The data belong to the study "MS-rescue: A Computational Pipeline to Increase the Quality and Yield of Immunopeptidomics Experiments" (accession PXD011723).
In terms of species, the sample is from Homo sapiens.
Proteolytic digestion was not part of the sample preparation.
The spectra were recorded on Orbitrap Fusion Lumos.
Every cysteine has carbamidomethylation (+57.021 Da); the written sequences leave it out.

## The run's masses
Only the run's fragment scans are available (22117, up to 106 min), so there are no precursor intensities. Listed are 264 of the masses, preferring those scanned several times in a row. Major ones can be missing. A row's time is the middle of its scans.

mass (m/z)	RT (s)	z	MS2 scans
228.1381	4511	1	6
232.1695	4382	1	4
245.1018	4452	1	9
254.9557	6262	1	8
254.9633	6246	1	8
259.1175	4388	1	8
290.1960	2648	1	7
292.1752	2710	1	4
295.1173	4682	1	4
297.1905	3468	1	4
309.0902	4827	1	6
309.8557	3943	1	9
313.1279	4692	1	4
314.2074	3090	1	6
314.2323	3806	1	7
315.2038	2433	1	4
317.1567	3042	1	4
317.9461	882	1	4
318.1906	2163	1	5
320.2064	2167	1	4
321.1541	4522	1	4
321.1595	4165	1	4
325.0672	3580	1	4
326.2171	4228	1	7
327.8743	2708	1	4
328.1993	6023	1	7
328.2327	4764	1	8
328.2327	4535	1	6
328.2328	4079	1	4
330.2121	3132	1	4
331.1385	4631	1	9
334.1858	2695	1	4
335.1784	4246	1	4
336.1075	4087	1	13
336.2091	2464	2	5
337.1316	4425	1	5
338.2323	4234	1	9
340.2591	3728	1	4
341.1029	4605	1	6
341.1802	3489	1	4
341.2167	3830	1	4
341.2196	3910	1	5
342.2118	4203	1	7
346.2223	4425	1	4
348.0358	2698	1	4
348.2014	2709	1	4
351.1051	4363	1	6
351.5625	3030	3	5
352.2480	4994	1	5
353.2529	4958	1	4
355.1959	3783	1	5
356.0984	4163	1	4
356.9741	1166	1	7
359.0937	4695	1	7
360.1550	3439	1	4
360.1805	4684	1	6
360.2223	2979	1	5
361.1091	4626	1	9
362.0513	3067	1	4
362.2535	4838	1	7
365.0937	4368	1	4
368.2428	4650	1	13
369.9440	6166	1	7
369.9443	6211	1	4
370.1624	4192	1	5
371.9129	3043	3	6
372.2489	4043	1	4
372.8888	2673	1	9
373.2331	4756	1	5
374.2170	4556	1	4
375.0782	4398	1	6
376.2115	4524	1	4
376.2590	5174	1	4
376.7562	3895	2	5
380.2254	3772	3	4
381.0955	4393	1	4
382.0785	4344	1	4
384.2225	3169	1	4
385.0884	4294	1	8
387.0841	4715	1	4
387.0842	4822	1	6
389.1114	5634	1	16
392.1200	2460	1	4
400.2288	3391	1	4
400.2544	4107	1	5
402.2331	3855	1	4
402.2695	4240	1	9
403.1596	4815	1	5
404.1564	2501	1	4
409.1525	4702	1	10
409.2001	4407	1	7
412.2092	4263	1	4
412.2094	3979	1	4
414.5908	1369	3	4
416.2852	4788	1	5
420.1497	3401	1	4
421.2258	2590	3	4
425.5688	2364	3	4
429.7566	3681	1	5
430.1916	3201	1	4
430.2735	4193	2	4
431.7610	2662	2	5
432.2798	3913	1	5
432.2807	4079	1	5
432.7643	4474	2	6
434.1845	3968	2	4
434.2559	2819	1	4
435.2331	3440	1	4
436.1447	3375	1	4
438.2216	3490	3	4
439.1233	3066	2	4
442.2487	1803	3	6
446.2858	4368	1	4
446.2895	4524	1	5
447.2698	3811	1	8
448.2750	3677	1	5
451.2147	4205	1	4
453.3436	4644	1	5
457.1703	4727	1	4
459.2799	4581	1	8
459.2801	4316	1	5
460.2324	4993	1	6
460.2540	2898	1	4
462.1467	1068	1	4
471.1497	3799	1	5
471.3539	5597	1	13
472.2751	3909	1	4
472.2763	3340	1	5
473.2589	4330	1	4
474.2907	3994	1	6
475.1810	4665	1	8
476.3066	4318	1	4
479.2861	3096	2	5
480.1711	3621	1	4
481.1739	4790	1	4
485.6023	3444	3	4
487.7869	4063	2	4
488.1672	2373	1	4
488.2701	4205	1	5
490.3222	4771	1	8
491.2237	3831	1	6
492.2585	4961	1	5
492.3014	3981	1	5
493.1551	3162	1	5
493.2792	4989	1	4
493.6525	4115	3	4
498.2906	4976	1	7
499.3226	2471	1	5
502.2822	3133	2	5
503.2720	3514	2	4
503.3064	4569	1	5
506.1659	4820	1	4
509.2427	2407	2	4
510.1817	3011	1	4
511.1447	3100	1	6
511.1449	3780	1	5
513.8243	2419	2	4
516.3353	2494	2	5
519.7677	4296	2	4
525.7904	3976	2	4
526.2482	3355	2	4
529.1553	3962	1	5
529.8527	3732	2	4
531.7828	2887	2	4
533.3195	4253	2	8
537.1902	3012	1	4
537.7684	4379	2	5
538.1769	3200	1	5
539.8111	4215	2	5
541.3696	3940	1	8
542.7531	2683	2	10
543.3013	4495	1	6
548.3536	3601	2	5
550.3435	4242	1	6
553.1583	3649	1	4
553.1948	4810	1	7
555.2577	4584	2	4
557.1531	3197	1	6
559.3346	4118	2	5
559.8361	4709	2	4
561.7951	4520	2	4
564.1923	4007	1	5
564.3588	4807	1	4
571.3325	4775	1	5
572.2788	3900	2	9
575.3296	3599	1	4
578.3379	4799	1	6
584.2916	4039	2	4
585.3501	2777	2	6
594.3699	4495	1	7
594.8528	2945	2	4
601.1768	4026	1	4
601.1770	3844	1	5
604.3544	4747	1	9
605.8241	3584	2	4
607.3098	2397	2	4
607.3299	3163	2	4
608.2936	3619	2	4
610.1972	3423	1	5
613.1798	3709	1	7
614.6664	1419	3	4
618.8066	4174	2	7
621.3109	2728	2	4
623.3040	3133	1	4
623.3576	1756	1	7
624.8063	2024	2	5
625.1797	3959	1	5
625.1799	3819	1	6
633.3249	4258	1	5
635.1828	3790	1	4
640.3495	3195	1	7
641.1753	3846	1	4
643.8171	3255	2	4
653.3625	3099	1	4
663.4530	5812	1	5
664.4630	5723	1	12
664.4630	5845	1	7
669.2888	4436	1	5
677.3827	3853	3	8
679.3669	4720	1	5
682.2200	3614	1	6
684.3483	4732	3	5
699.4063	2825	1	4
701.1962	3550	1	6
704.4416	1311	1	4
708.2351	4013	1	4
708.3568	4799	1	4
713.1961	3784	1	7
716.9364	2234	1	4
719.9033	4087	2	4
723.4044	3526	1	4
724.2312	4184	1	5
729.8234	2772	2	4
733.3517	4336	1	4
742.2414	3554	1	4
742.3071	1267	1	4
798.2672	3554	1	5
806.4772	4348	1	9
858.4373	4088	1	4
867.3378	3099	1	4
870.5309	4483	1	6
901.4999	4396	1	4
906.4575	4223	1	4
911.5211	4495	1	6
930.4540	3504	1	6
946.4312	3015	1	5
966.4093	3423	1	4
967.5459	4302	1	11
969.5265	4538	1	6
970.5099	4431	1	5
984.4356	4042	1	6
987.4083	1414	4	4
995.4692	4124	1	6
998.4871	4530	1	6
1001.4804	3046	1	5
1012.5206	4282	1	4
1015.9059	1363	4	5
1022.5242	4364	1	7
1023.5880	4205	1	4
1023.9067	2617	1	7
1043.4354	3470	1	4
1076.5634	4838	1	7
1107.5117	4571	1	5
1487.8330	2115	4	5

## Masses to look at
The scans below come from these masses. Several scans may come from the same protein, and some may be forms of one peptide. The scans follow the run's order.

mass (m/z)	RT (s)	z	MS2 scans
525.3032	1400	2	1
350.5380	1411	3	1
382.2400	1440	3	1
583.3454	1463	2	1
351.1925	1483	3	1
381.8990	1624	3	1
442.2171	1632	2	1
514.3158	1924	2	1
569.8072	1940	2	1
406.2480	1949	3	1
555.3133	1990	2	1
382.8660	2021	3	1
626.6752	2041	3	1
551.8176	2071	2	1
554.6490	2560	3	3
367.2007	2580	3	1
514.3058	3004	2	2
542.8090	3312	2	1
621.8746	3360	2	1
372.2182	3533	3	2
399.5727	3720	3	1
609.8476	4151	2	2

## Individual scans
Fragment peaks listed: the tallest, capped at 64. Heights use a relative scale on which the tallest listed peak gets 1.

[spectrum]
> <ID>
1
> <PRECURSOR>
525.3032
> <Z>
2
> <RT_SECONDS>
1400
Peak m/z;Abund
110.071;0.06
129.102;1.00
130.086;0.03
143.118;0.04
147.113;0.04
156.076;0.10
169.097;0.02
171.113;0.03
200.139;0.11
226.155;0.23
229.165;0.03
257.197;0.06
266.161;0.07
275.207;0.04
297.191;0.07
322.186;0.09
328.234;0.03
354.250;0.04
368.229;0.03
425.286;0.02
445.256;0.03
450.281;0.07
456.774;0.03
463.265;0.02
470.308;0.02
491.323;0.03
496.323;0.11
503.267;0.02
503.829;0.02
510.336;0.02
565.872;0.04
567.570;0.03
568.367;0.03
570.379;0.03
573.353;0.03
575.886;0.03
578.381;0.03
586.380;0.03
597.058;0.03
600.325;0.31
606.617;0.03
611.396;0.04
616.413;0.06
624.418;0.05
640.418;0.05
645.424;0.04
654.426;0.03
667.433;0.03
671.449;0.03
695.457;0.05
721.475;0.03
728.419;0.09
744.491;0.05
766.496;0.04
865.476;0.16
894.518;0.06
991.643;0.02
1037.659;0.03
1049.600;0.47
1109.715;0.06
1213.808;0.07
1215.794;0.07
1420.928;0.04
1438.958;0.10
Candidates, best first:
1. ALHKPPLHH (99%)
What each peak is: 110.071 immonium H, 156.076 y1, 322.186 b3, 450.281 b4, 503.267 y4, 600.325 y5, 728.419 y6, 865.476 y7, 1049.600 p

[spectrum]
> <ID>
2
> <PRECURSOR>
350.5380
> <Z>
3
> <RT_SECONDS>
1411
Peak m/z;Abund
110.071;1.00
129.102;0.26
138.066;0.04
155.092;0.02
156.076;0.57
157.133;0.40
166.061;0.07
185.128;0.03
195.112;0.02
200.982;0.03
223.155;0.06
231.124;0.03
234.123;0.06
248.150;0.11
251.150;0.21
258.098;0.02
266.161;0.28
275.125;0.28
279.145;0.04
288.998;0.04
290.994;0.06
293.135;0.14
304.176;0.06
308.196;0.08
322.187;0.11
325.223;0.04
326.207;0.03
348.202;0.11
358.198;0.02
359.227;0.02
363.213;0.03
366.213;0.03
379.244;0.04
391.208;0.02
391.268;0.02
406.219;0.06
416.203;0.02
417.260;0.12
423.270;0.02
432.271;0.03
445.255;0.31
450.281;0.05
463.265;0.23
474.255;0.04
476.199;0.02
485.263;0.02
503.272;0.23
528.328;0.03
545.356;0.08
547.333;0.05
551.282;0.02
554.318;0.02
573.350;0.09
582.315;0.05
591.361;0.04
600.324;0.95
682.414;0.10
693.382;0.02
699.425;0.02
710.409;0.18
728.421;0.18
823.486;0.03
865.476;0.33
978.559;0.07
Same neutral mass as scan 1, in a different charge state and at about the same time. Shared peaks include that scan's b3, b4, y1, y4, y5, y6 and y7.
Candidates, best first:
1. ALHKPPLHH (99%)
What each peak is: 110.071 immonium H, 138.066 y1-H2O, 156.076 y1, 157.133 a2, 185.128 b2, 195.112 int PP, 223.155 int LH-CO, 251.150 int LH, 266.161 int HK, 275.125 y2-H2O, 293.135 y2, 304.176 b3-H2O, 308.196 int PPL, 322.187 b3, 348.202 int PLH, 363.213 int HKP, 379.244 int LHK, 406.219 y3, 432.271 b4-H2O, 445.255 int PPLH, 450.281 b4, 485.263 y4-H2O, 503.272 y4, 547.333 b5, 600.324 y5, 728.421 y6, 865.476 y7, 978.559 y8

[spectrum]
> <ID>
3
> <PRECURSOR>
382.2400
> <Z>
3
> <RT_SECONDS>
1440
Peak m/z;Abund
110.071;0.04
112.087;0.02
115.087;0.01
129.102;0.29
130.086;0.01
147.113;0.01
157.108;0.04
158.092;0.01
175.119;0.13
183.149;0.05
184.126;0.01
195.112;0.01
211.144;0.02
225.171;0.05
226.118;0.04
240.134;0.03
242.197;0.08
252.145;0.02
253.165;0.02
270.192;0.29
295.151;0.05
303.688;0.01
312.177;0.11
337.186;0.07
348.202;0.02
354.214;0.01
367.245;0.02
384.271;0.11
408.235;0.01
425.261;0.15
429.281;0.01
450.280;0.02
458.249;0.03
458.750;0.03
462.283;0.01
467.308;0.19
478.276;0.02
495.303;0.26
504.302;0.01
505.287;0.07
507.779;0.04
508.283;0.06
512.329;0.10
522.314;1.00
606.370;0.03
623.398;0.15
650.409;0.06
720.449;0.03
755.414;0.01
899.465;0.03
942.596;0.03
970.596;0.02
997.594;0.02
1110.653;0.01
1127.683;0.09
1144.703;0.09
Candidates, best first:
1. RLPQKPLHR (99%)
What each peak is: 110.071 immonium H, 112.087 immonium R-NH3, 157.108 y1-H2O, 158.092 y1-NH3, 175.119 y1, 183.149 int LP-CO, 184.126 b3^2+, 211.144 int LP, 226.118 int PQ, 242.197 a2, 253.165 b2-NH3, 270.192 b2, 295.151 y2-NH3, 303.688 b5-NH3^2+, 312.177 y2, 348.202 int PLH, 354.214 int PQK, 367.245 b3, 408.235 y3-NH3, 425.261 y3, 467.308 a4, 478.276 b4-NH3, 495.303 b4, 504.302 y4-H2O, 505.287 y4-NH3, 522.314 y4, 606.370 b5-NH3, 623.398 b5, 650.409 y5, 720.449 b6, 942.596 a8, 970.596 b8, 1144.703 p

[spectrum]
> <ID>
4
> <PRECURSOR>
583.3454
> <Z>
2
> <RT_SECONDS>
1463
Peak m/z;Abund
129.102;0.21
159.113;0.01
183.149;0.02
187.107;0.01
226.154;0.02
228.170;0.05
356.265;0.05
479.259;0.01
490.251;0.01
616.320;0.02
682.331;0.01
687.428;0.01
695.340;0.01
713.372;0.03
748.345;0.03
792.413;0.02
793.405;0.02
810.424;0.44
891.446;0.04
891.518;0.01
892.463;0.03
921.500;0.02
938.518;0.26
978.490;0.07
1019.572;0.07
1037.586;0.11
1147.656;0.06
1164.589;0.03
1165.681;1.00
Candidates, best first:
1. KVKPPHGFQK (99%)
What each peak is: 129.102 y1-H2O, 226.154 int KP, 228.170 b2, 356.265 b3, 479.259 y4, 616.320 y5, 687.428 b6, 713.372 y6, 810.424 y7, 891.518 b8, 921.500 y8-NH3, 938.518 y8, 1019.572 b9, 1037.586 y9, 1165.681 p

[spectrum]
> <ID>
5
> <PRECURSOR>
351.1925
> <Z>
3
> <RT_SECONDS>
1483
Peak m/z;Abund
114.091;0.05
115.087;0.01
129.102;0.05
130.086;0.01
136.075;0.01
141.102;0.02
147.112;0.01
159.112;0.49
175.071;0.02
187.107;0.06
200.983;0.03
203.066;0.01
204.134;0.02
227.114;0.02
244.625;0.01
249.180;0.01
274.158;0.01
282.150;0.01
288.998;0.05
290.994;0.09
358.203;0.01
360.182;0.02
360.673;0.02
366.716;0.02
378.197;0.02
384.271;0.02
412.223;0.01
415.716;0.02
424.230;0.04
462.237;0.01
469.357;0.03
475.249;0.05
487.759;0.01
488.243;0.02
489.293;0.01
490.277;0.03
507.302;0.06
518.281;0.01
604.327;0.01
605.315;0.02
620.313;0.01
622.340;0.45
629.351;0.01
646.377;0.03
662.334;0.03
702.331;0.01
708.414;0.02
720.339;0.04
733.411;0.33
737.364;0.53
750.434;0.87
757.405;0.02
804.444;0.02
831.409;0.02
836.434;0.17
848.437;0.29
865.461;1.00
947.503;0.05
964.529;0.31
Candidates, best first:
1. SVDSRFRGK (99%)
What each peak is: 129.102 y1-H2O, 130.086 y1-NH3, 147.112 y1, 159.112 a2, 175.071 int DS-CO, 187.107 b2, 203.066 int DS, 204.134 y2, 366.716 y6-H2O^2+, 415.716 b7-H2O^2+, 424.230 y7-H2O^2+, 489.293 y4-H2O, 490.277 y4-NH3, 507.302 y4, 646.377 y5-NH3, 733.411 y6-NH3, 750.434 y6, 831.409 b7-NH3, 848.437 b7, 865.461 y7, 947.503 y8-NH3, 964.529 y8

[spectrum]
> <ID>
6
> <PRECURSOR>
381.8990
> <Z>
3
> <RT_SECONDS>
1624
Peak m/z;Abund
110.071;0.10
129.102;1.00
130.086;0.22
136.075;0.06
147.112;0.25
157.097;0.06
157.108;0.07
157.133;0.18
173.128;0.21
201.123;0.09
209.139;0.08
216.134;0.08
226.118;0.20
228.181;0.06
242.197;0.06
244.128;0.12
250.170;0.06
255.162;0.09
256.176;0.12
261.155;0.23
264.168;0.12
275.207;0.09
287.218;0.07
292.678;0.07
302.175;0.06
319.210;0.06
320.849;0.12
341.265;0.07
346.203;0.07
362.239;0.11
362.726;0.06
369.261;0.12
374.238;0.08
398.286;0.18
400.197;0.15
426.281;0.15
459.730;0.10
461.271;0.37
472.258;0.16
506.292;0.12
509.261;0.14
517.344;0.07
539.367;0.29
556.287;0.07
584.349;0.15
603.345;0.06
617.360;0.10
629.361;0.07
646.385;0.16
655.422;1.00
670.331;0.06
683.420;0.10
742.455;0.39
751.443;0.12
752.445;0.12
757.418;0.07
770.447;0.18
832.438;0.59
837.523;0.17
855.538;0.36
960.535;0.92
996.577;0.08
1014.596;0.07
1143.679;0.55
Candidates, best first:
1. RLKEGVSINK (99%)
What each peak is: 129.102 y1-H2O, 130.086 y1-NH3, 147.112 y1, 242.197 a2, 244.128 y2-NH3, 255.162 b4-H2O^2+, 261.155 y2, 264.168 b4^2+, 292.678 b5^2+, 374.238 y3, 398.286 b3, 461.271 y4, 584.349 b5, 617.360 y6, 655.422 a6, 683.420 b6, 742.455 a7, 752.445 b7-H2O, 770.447 b7, 1143.679 p
Likely also present: HVYVGNISKK [z=3] - 275.207 y2, 362.239 y3, 400.197 b3, 556.287 b5, 646.385 y6, 670.331 b6

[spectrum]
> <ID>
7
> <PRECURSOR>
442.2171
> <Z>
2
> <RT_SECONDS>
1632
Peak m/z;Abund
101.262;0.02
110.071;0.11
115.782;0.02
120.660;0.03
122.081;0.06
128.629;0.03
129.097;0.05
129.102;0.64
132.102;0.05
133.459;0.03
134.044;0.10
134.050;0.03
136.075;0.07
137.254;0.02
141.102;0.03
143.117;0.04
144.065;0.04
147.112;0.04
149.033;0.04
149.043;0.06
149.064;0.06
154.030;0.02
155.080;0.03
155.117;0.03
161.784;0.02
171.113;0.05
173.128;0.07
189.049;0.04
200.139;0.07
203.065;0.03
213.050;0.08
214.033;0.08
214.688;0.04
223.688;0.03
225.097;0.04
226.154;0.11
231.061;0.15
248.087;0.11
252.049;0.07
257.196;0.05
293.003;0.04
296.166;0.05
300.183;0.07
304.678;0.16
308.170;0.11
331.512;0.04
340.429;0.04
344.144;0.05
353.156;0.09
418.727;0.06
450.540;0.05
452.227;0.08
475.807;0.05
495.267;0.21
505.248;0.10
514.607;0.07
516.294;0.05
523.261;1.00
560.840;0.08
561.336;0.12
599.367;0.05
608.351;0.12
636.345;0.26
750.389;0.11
Candidates, best first:
1. AVHSGALND (99%)
What each peak is: 110.071 immonium H, 134.044 y1, 143.117 a2, 171.113 b2, 231.061 y2-NH3, 248.087 y2, 308.170 b3, 344.144 y3-NH3, 353.156 int HSGA, 452.227 b5, 495.267 a6, 505.248 b6-H2O, 523.261 b6, 608.351 a7, 636.345 b7, 750.389 b8

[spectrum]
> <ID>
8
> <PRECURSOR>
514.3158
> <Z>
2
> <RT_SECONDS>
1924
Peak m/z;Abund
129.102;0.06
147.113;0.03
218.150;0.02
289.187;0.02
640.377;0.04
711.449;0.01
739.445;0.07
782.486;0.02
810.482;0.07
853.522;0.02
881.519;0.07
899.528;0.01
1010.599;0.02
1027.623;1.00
Candidates, best first:
1. RVLEAAVAAK (90%)
What each peak is: 129.102 y1-H2O, 147.113 y1, 218.150 y2, 289.187 y3, 640.377 b6, 711.449 a7, 739.445 b7, 782.486 a8, 810.482 b8, 853.522 a9, 881.519 b9, 1027.623 p

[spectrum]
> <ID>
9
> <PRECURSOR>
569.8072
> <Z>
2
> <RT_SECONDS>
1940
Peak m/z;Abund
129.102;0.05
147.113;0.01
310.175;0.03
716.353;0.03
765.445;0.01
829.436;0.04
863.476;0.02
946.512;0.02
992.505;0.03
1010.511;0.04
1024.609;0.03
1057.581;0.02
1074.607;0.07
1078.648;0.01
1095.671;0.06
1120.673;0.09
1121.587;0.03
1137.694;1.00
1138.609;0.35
Candidates, best first:
1. KM(+15.99)GFHVIYK (90%)
What each peak is: 129.102 y1-H2O, 147.113 y1, 310.175 y2, 716.353 b6, 765.445 b7-CH4SO, 829.436 b7, 863.476 y7, 946.512 y8-CH4SO, 992.505 b8, 1010.511 y8, 1138.609 p

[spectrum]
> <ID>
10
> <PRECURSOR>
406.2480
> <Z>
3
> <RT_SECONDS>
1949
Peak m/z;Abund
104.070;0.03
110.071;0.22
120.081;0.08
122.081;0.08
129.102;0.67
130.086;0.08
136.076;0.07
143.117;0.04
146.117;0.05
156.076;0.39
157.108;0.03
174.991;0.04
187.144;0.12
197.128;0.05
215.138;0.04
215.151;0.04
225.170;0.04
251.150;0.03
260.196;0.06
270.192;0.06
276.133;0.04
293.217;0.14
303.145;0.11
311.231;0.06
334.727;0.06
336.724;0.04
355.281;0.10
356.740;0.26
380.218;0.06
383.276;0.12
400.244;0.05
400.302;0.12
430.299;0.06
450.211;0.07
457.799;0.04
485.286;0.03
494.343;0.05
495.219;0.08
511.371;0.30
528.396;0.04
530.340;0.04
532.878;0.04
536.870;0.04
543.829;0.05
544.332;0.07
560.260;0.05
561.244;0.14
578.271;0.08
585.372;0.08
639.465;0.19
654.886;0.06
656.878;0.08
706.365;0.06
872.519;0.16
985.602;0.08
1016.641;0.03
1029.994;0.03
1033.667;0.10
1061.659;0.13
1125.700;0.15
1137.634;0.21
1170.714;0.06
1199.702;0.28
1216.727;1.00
Candidates, best first:
1. RLLKKQFFH (99%)
What each peak is: 110.071 immonium H, 120.081 immonium F, 156.076 y1, 270.192 b2, 303.145 y2, 311.231 b5-H2O^2+, 355.281 a3, 383.276 b3, 400.244 p-H2O^3+, 450.211 y3, 457.799 b7^2+, 494.343 b4-NH3, 511.371 b4, 560.260 y4-H2O, 561.244 y4-NH3, 578.271 y4, 639.465 b5, 706.365 y5, 1033.667 a8, 1061.659 b8, 1216.727 p

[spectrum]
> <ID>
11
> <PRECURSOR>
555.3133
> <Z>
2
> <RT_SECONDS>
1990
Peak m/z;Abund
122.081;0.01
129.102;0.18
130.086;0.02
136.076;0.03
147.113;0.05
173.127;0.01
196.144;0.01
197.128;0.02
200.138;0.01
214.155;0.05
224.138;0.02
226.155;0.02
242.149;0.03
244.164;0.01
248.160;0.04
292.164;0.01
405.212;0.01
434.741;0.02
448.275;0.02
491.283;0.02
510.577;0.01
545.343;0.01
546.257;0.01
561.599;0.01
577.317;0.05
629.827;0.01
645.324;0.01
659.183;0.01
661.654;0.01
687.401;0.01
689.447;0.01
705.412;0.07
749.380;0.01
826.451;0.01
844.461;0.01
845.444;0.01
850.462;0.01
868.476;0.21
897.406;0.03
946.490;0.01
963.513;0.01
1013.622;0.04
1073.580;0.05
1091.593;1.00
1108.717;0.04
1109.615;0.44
Candidates, best first:
1. QLYKESLTK (99%)
What each peak is: 129.102 y1-H2O, 130.086 y1-NH3, 136.076 immonium Y, 147.113 y1, 214.155 a2, 224.138 b2-H2O, 242.149 b2, 248.160 y2, 405.212 b3, 434.741 y7^2+, 448.275 y4, 491.283 y8^2+, 577.317 y5, 645.324 b5-NH3, 687.401 y6-H2O, 705.412 y6, 749.380 b6, 844.461 b7-H2O, 845.444 b7-NH3, 850.462 y7-H2O, 868.476 y7, 946.490 b8-NH3, 963.513 b8, 1109.615 p

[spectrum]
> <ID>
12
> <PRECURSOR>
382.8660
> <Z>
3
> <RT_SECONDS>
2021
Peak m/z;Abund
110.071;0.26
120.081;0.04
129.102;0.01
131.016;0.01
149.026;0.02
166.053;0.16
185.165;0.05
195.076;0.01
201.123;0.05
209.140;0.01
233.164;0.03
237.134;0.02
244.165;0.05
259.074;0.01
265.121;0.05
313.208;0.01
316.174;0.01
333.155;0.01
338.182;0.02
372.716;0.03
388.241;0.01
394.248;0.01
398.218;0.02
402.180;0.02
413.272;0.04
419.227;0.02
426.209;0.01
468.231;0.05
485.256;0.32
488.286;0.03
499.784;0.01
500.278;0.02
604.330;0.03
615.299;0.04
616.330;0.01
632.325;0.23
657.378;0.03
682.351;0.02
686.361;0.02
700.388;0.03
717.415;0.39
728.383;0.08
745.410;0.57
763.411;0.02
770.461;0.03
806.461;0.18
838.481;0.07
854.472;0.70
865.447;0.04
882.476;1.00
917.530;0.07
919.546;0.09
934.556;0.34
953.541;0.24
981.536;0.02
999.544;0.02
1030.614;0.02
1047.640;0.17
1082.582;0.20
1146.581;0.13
Candidates, best first:
1. RRGDFIHVM(+15.99) (99%)
What each peak is: 110.071 immonium H, 120.081 immonium F, 166.053 y1, 201.123 y2-CH4SO, 209.140 int HV-CO, 237.134 int HV, 265.121 y2, 313.208 b2, 338.182 y3-CH4SO, 398.218 int FIH, 402.180 y3, 468.231 b4-NH3, 485.256 b4, 604.330 a5, 615.299 b5-NH3, 632.325 b5, 717.415 a6, 728.383 b6-NH3, 745.410 b6, 854.472 a7, 865.447 b7-NH3, 882.476 b7, 953.541 a8, 981.536 b8, 1146.581 p

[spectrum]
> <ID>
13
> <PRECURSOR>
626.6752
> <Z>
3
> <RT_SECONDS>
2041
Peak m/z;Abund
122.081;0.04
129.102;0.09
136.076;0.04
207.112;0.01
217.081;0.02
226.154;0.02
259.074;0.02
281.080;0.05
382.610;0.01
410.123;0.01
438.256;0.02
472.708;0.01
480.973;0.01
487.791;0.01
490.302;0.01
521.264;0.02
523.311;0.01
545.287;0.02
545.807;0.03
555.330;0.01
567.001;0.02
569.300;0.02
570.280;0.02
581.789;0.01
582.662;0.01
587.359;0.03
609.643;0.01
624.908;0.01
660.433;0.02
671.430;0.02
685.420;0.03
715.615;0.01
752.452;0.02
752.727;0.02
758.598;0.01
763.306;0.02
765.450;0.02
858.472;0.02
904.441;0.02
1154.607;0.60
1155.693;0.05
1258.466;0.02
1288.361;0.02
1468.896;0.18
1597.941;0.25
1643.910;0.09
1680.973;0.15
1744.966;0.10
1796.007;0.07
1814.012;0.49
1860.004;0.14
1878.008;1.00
Candidates, best first:
1. YADKRIKVAKPVVEM(+15.99)D (99%)
What each peak is: 136.076 immonium Y, 207.112 a2, 217.081 y2-CH4SO, 281.080 y2, 410.123 y3, 438.256 b7^2+, 487.791 b8^2+, 523.311 b9^2+, 587.359 b10^2+, 685.420 b12^2+, 858.472 b7-NH3, 904.441 y8, 1155.693 b10-H2O, 1468.896 b13, 1597.941 b14, 1643.910 y14, 1680.973 b15-CH4SO, 1744.966 b15, 1878.008 p

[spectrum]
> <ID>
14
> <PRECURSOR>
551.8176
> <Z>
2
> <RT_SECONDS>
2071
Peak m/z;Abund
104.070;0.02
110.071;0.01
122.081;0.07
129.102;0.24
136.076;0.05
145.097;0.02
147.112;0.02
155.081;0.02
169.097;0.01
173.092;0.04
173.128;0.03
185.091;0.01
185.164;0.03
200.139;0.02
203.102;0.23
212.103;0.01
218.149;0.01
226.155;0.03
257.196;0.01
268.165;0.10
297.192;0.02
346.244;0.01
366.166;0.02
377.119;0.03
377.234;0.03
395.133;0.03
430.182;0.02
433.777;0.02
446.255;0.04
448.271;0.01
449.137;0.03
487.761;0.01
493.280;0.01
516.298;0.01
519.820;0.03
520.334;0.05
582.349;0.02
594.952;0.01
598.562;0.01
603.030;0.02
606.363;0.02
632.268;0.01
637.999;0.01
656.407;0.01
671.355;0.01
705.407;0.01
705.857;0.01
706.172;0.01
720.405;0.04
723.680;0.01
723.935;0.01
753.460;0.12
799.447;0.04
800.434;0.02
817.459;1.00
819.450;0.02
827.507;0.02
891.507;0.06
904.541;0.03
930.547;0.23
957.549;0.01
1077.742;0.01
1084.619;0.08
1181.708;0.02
Candidates, best first:
1. ATLPNIM(+15.99)KAK (99%)
What each peak is: 129.102 y1-H2O, 145.097 a2, 147.112 y1, 155.081 b2-H2O, 173.092 b2, 200.139 y2-H2O, 212.103 int PN, 218.149 y2, 268.165 b3-H2O, 346.244 y3, 493.280 y4, 516.298 y9^2+, 519.820 p-CH4SO^2+, 606.363 y5, 656.407 y6-CH4SO, 671.355 int PNIM(+15.99)KA, 720.405 y6, 753.460 y7-CH4SO, 800.434 y7-NH3, 817.459 y7, 930.547 y8

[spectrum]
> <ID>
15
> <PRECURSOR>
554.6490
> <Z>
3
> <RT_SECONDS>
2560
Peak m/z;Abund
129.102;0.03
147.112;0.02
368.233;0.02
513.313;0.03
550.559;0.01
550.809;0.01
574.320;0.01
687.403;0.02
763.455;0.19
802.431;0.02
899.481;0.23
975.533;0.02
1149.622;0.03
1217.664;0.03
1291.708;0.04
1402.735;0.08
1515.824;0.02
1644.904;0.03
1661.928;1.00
Candidates, best first:
1. KLRDLHPDLEGQLK (99%)
What each peak is: 129.102 y1-H2O, 147.112 y1, 513.313 b4, 574.320 y5, 687.403 y6, 763.455 b6, 802.431 y7, 899.481 y8, 975.533 b8, 1149.622 y10, 1217.664 b10, 1402.735 b12, 1515.824 b13, 1661.928 p

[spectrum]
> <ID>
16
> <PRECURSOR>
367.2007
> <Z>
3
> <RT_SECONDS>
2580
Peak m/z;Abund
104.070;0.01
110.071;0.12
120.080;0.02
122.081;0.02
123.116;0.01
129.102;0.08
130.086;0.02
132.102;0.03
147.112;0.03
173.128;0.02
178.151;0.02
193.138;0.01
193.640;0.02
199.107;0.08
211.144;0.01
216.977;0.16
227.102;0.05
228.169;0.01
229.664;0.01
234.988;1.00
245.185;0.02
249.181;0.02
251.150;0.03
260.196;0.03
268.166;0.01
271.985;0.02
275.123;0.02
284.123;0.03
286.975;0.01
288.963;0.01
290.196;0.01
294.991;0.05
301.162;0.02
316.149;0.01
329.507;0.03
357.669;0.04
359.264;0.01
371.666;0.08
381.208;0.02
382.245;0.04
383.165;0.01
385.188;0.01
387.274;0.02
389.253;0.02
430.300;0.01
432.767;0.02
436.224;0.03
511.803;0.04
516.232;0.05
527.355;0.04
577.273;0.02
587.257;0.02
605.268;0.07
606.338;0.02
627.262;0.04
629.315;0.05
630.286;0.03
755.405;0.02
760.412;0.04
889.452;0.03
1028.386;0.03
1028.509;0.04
Candidates, best first:
1. LPEGPSHHLL (90%)
What each peak is: 110.071 immonium H, 132.102 y1, 211.144 b2, 245.185 y2, 329.507 y9^3+, 382.245 y3, 436.224 y8-H2O^2+, 606.338 y5, 760.412 y7, 889.452 y8

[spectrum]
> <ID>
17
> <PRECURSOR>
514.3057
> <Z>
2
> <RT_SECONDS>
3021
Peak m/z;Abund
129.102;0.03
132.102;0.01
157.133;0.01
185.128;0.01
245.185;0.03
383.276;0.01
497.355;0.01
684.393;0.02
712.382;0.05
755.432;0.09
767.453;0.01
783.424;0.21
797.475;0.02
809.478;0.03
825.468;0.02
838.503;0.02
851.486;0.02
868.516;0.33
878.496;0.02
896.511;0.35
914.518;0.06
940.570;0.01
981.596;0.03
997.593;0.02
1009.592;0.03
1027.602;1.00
Candidates, best first:
1. SPRKGWALL (99%)
What each peak is: 132.102 y1, 245.185 y2, 684.393 a6, 712.382 b6, 755.432 a7, 783.424 b7, 868.516 a8, 878.496 b8-H2O, 896.511 b8, 940.570 y8, 1027.602 p

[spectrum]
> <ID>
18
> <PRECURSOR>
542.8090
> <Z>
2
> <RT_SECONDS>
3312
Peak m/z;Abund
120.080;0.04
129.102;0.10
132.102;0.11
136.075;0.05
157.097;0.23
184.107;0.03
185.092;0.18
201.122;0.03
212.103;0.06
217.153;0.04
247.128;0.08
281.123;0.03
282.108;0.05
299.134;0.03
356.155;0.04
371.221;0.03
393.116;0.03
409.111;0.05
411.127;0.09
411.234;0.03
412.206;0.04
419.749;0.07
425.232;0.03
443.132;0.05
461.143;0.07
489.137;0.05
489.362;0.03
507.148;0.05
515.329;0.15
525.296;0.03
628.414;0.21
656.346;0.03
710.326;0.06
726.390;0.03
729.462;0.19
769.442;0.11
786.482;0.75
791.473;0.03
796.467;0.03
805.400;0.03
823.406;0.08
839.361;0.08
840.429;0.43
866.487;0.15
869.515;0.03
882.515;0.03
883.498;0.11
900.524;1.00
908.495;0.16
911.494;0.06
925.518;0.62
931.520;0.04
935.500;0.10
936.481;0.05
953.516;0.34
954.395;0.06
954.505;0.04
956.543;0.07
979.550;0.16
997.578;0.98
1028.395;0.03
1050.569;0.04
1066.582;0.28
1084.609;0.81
Candidates, best first:
1. SPNGTIRNIL (99%)
What each peak is: 132.102 y1, 157.097 a2, 184.107 int PN-CO, 185.092 b2, 212.103 int PN, 281.123 b3-H2O, 282.108 b3-NH3, 299.134 b3, 356.155 b4, 412.206 b8-NH3^2+, 515.329 y4, 628.414 y5, 726.390 b7, 729.462 y6, 786.482 y7, 823.406 b8-NH3, 840.429 b8, 882.515 y8-H2O, 883.498 y8-NH3, 900.524 y8, 925.518 a9, 935.500 b9-H2O, 936.481 b9-NH3, 953.516 b9, 997.578 y9, 1084.609 p

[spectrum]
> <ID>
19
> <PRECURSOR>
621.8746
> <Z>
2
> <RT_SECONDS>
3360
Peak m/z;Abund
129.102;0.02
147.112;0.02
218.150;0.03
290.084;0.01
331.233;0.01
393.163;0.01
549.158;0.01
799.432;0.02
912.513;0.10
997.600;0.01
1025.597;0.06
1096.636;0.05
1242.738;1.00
Candidates, best first:
1. LLREAESLIAK (90%)
What each peak is: 129.102 y1-H2O, 147.112 y1, 218.150 y2, 331.233 y3, 799.432 b7, 912.513 b8, 997.600 a9, 1025.597 b9, 1096.636 b10, 1242.738 p

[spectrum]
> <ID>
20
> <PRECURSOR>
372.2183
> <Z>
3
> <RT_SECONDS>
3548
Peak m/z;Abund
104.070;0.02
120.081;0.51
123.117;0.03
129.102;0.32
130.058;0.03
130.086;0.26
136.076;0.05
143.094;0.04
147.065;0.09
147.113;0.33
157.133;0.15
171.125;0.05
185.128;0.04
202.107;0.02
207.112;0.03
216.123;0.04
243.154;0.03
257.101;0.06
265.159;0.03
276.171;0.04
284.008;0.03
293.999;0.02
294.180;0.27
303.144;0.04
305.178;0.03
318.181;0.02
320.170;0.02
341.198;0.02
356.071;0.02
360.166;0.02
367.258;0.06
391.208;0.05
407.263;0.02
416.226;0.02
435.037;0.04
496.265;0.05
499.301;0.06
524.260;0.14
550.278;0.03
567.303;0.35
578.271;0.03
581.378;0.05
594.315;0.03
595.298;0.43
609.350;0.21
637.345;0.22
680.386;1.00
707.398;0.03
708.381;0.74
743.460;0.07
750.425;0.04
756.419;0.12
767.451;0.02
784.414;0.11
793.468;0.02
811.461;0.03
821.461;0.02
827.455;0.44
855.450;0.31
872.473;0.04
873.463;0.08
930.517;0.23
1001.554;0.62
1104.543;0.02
Candidates, best first:
1. LAYRGFIFK (99%)
What each peak is: 120.081 immonium F, 129.102 y1-H2O, 130.086 y1-NH3, 136.076 immonium Y, 147.113 y1, 157.133 a2, 185.128 b2, 276.171 y2-H2O, 294.180 y2, 318.181 int GFI, 391.208 int AYR, 407.263 y3, 524.260 int YRGF, 680.386 a6, 708.381 b6, 750.425 y6-NH3, 767.451 y6, 793.468 a7, 821.461 b7, 930.517 y7, 1001.554 y8

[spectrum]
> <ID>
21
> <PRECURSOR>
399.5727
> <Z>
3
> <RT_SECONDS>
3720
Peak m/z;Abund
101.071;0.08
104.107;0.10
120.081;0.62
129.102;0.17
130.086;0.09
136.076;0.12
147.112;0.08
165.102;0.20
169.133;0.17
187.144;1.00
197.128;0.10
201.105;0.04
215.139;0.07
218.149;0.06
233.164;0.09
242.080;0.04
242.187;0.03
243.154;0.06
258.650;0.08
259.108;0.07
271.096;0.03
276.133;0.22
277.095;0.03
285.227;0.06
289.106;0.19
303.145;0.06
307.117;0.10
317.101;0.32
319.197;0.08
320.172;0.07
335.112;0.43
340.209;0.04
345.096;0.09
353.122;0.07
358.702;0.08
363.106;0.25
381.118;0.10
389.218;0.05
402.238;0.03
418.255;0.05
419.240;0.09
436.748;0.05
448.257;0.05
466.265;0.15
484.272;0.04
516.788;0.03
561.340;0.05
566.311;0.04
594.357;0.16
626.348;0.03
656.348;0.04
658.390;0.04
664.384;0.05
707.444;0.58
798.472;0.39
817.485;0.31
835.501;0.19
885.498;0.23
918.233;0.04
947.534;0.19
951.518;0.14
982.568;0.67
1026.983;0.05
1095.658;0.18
Candidates, best first:
1. TLFQLKFTAK (99%)
What each peak is: 101.071 immonium Q, 120.081 immonium F, 129.102 y1-H2O, 130.086 y1-NH3, 147.112 y1, 187.144 a2, 197.128 b2-H2O, 215.139 b2, 218.149 y2, 242.187 int LK, 276.133 int FQ, 319.197 y3, 389.218 int LFQ, 418.255 y7^2+, 448.257 y4-H2O, 466.265 y4, 594.357 y5, 707.444 y6, 817.485 y7-H2O, 835.501 y7, 982.568 y8, 1095.658 y9

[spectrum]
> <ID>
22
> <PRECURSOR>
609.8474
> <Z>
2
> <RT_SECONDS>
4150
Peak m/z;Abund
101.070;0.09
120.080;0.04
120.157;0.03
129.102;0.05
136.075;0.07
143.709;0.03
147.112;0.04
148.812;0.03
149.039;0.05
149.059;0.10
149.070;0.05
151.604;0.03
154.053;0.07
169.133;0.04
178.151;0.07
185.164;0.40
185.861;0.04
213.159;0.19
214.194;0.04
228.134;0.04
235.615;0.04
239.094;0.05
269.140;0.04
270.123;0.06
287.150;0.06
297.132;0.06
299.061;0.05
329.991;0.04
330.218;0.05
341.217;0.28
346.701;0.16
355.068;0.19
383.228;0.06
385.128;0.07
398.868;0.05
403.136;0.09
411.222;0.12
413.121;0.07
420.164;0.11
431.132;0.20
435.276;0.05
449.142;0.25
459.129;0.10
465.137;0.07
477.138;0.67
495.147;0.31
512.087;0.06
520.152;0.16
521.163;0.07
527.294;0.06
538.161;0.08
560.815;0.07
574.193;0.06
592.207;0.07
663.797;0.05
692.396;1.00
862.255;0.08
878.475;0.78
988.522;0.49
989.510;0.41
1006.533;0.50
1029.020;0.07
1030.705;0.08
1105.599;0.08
Candidates, best first:
1. IVQWPAITYK (99%)
What each peak is: 101.070 immonium Q, 129.102 y1-H2O, 136.075 immonium Y, 147.112 y1, 185.164 a2, 213.159 b2, 228.134 int VQ, 341.217 b3, 346.701 y6^2+, 383.228 int PAIT, 411.222 y3, 527.294 b4, 692.396 y6, 878.475 y7, 988.522 y8-H2O, 989.510 y8-NH3, 1006.533 y8, 1105.599 y9

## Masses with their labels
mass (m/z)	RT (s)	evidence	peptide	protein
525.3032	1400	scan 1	ALHKPPLHH	CPSF1
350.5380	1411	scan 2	ALHKPPLHH	CPSF1
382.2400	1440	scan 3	RLPQKPLHR	AKNA
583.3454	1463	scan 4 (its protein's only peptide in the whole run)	KVKPPHGFQK	L3MBTL3 (rests on one peptide)
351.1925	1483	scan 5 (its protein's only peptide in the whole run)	SVDSRFRGK	NAT8L (rests on one peptide)
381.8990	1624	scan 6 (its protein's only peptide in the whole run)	RLKEGVSINK	KIF14 (rests on one peptide)
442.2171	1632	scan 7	AVHSGALND	TCP1
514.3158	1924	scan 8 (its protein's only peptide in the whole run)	RVLEAAVAAK	EIF2B1 (rests on one peptide)
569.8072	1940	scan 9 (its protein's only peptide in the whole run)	KM(+15.99)GFHVIYK	SETDB1 (rests on one peptide)
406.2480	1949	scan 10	RLLKKQFFH	SEC62
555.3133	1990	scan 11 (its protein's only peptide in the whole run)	QLYKESLTK	MYH10 (rests on one peptide)
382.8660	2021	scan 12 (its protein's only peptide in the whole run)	RRGDFIHVM(+15.99)	GRB2 (rests on one peptide)
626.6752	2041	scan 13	YADKRIKVAKPVVEM(+15.99)D	IDH2
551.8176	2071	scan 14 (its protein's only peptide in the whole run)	ATLPNIM(+15.99)KAK	ETFB (rests on one peptide)
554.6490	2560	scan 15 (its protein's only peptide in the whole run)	KLRDLHPDLEGQLK	UGGT1 (rests on one peptide)
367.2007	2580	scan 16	LPEGPSHHLL	AKNA
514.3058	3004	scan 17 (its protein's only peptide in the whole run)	SPRKGWALL	PLOD3 (rests on one peptide)
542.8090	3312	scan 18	SPNGTIRNIL	IDH2 (or a close relative)
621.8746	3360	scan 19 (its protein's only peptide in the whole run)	LLREAESLIAK	CCT2 (rests on one peptide)
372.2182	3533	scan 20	LAYRGFIFK	ERI3
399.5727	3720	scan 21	TLFQLKFTAK	CHMP1A
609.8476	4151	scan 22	IVQWPAITYK	KDM3A

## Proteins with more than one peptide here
- Scans 3 and 16: 2 peptides of Microtubule organization protein AKNA (AKNA, Q7Z591). These scans cover residues 235-244 and 898-906 of its 1439 residues.
- Scans 13 and 18: 2 peptides of Isocitrate dehydrogenase [NADP], mitochondrial (IDH2, P48735). These scans cover residues 39-54 and 134-143 of its 452 residues. 1 of the peptides could also come from a close relative.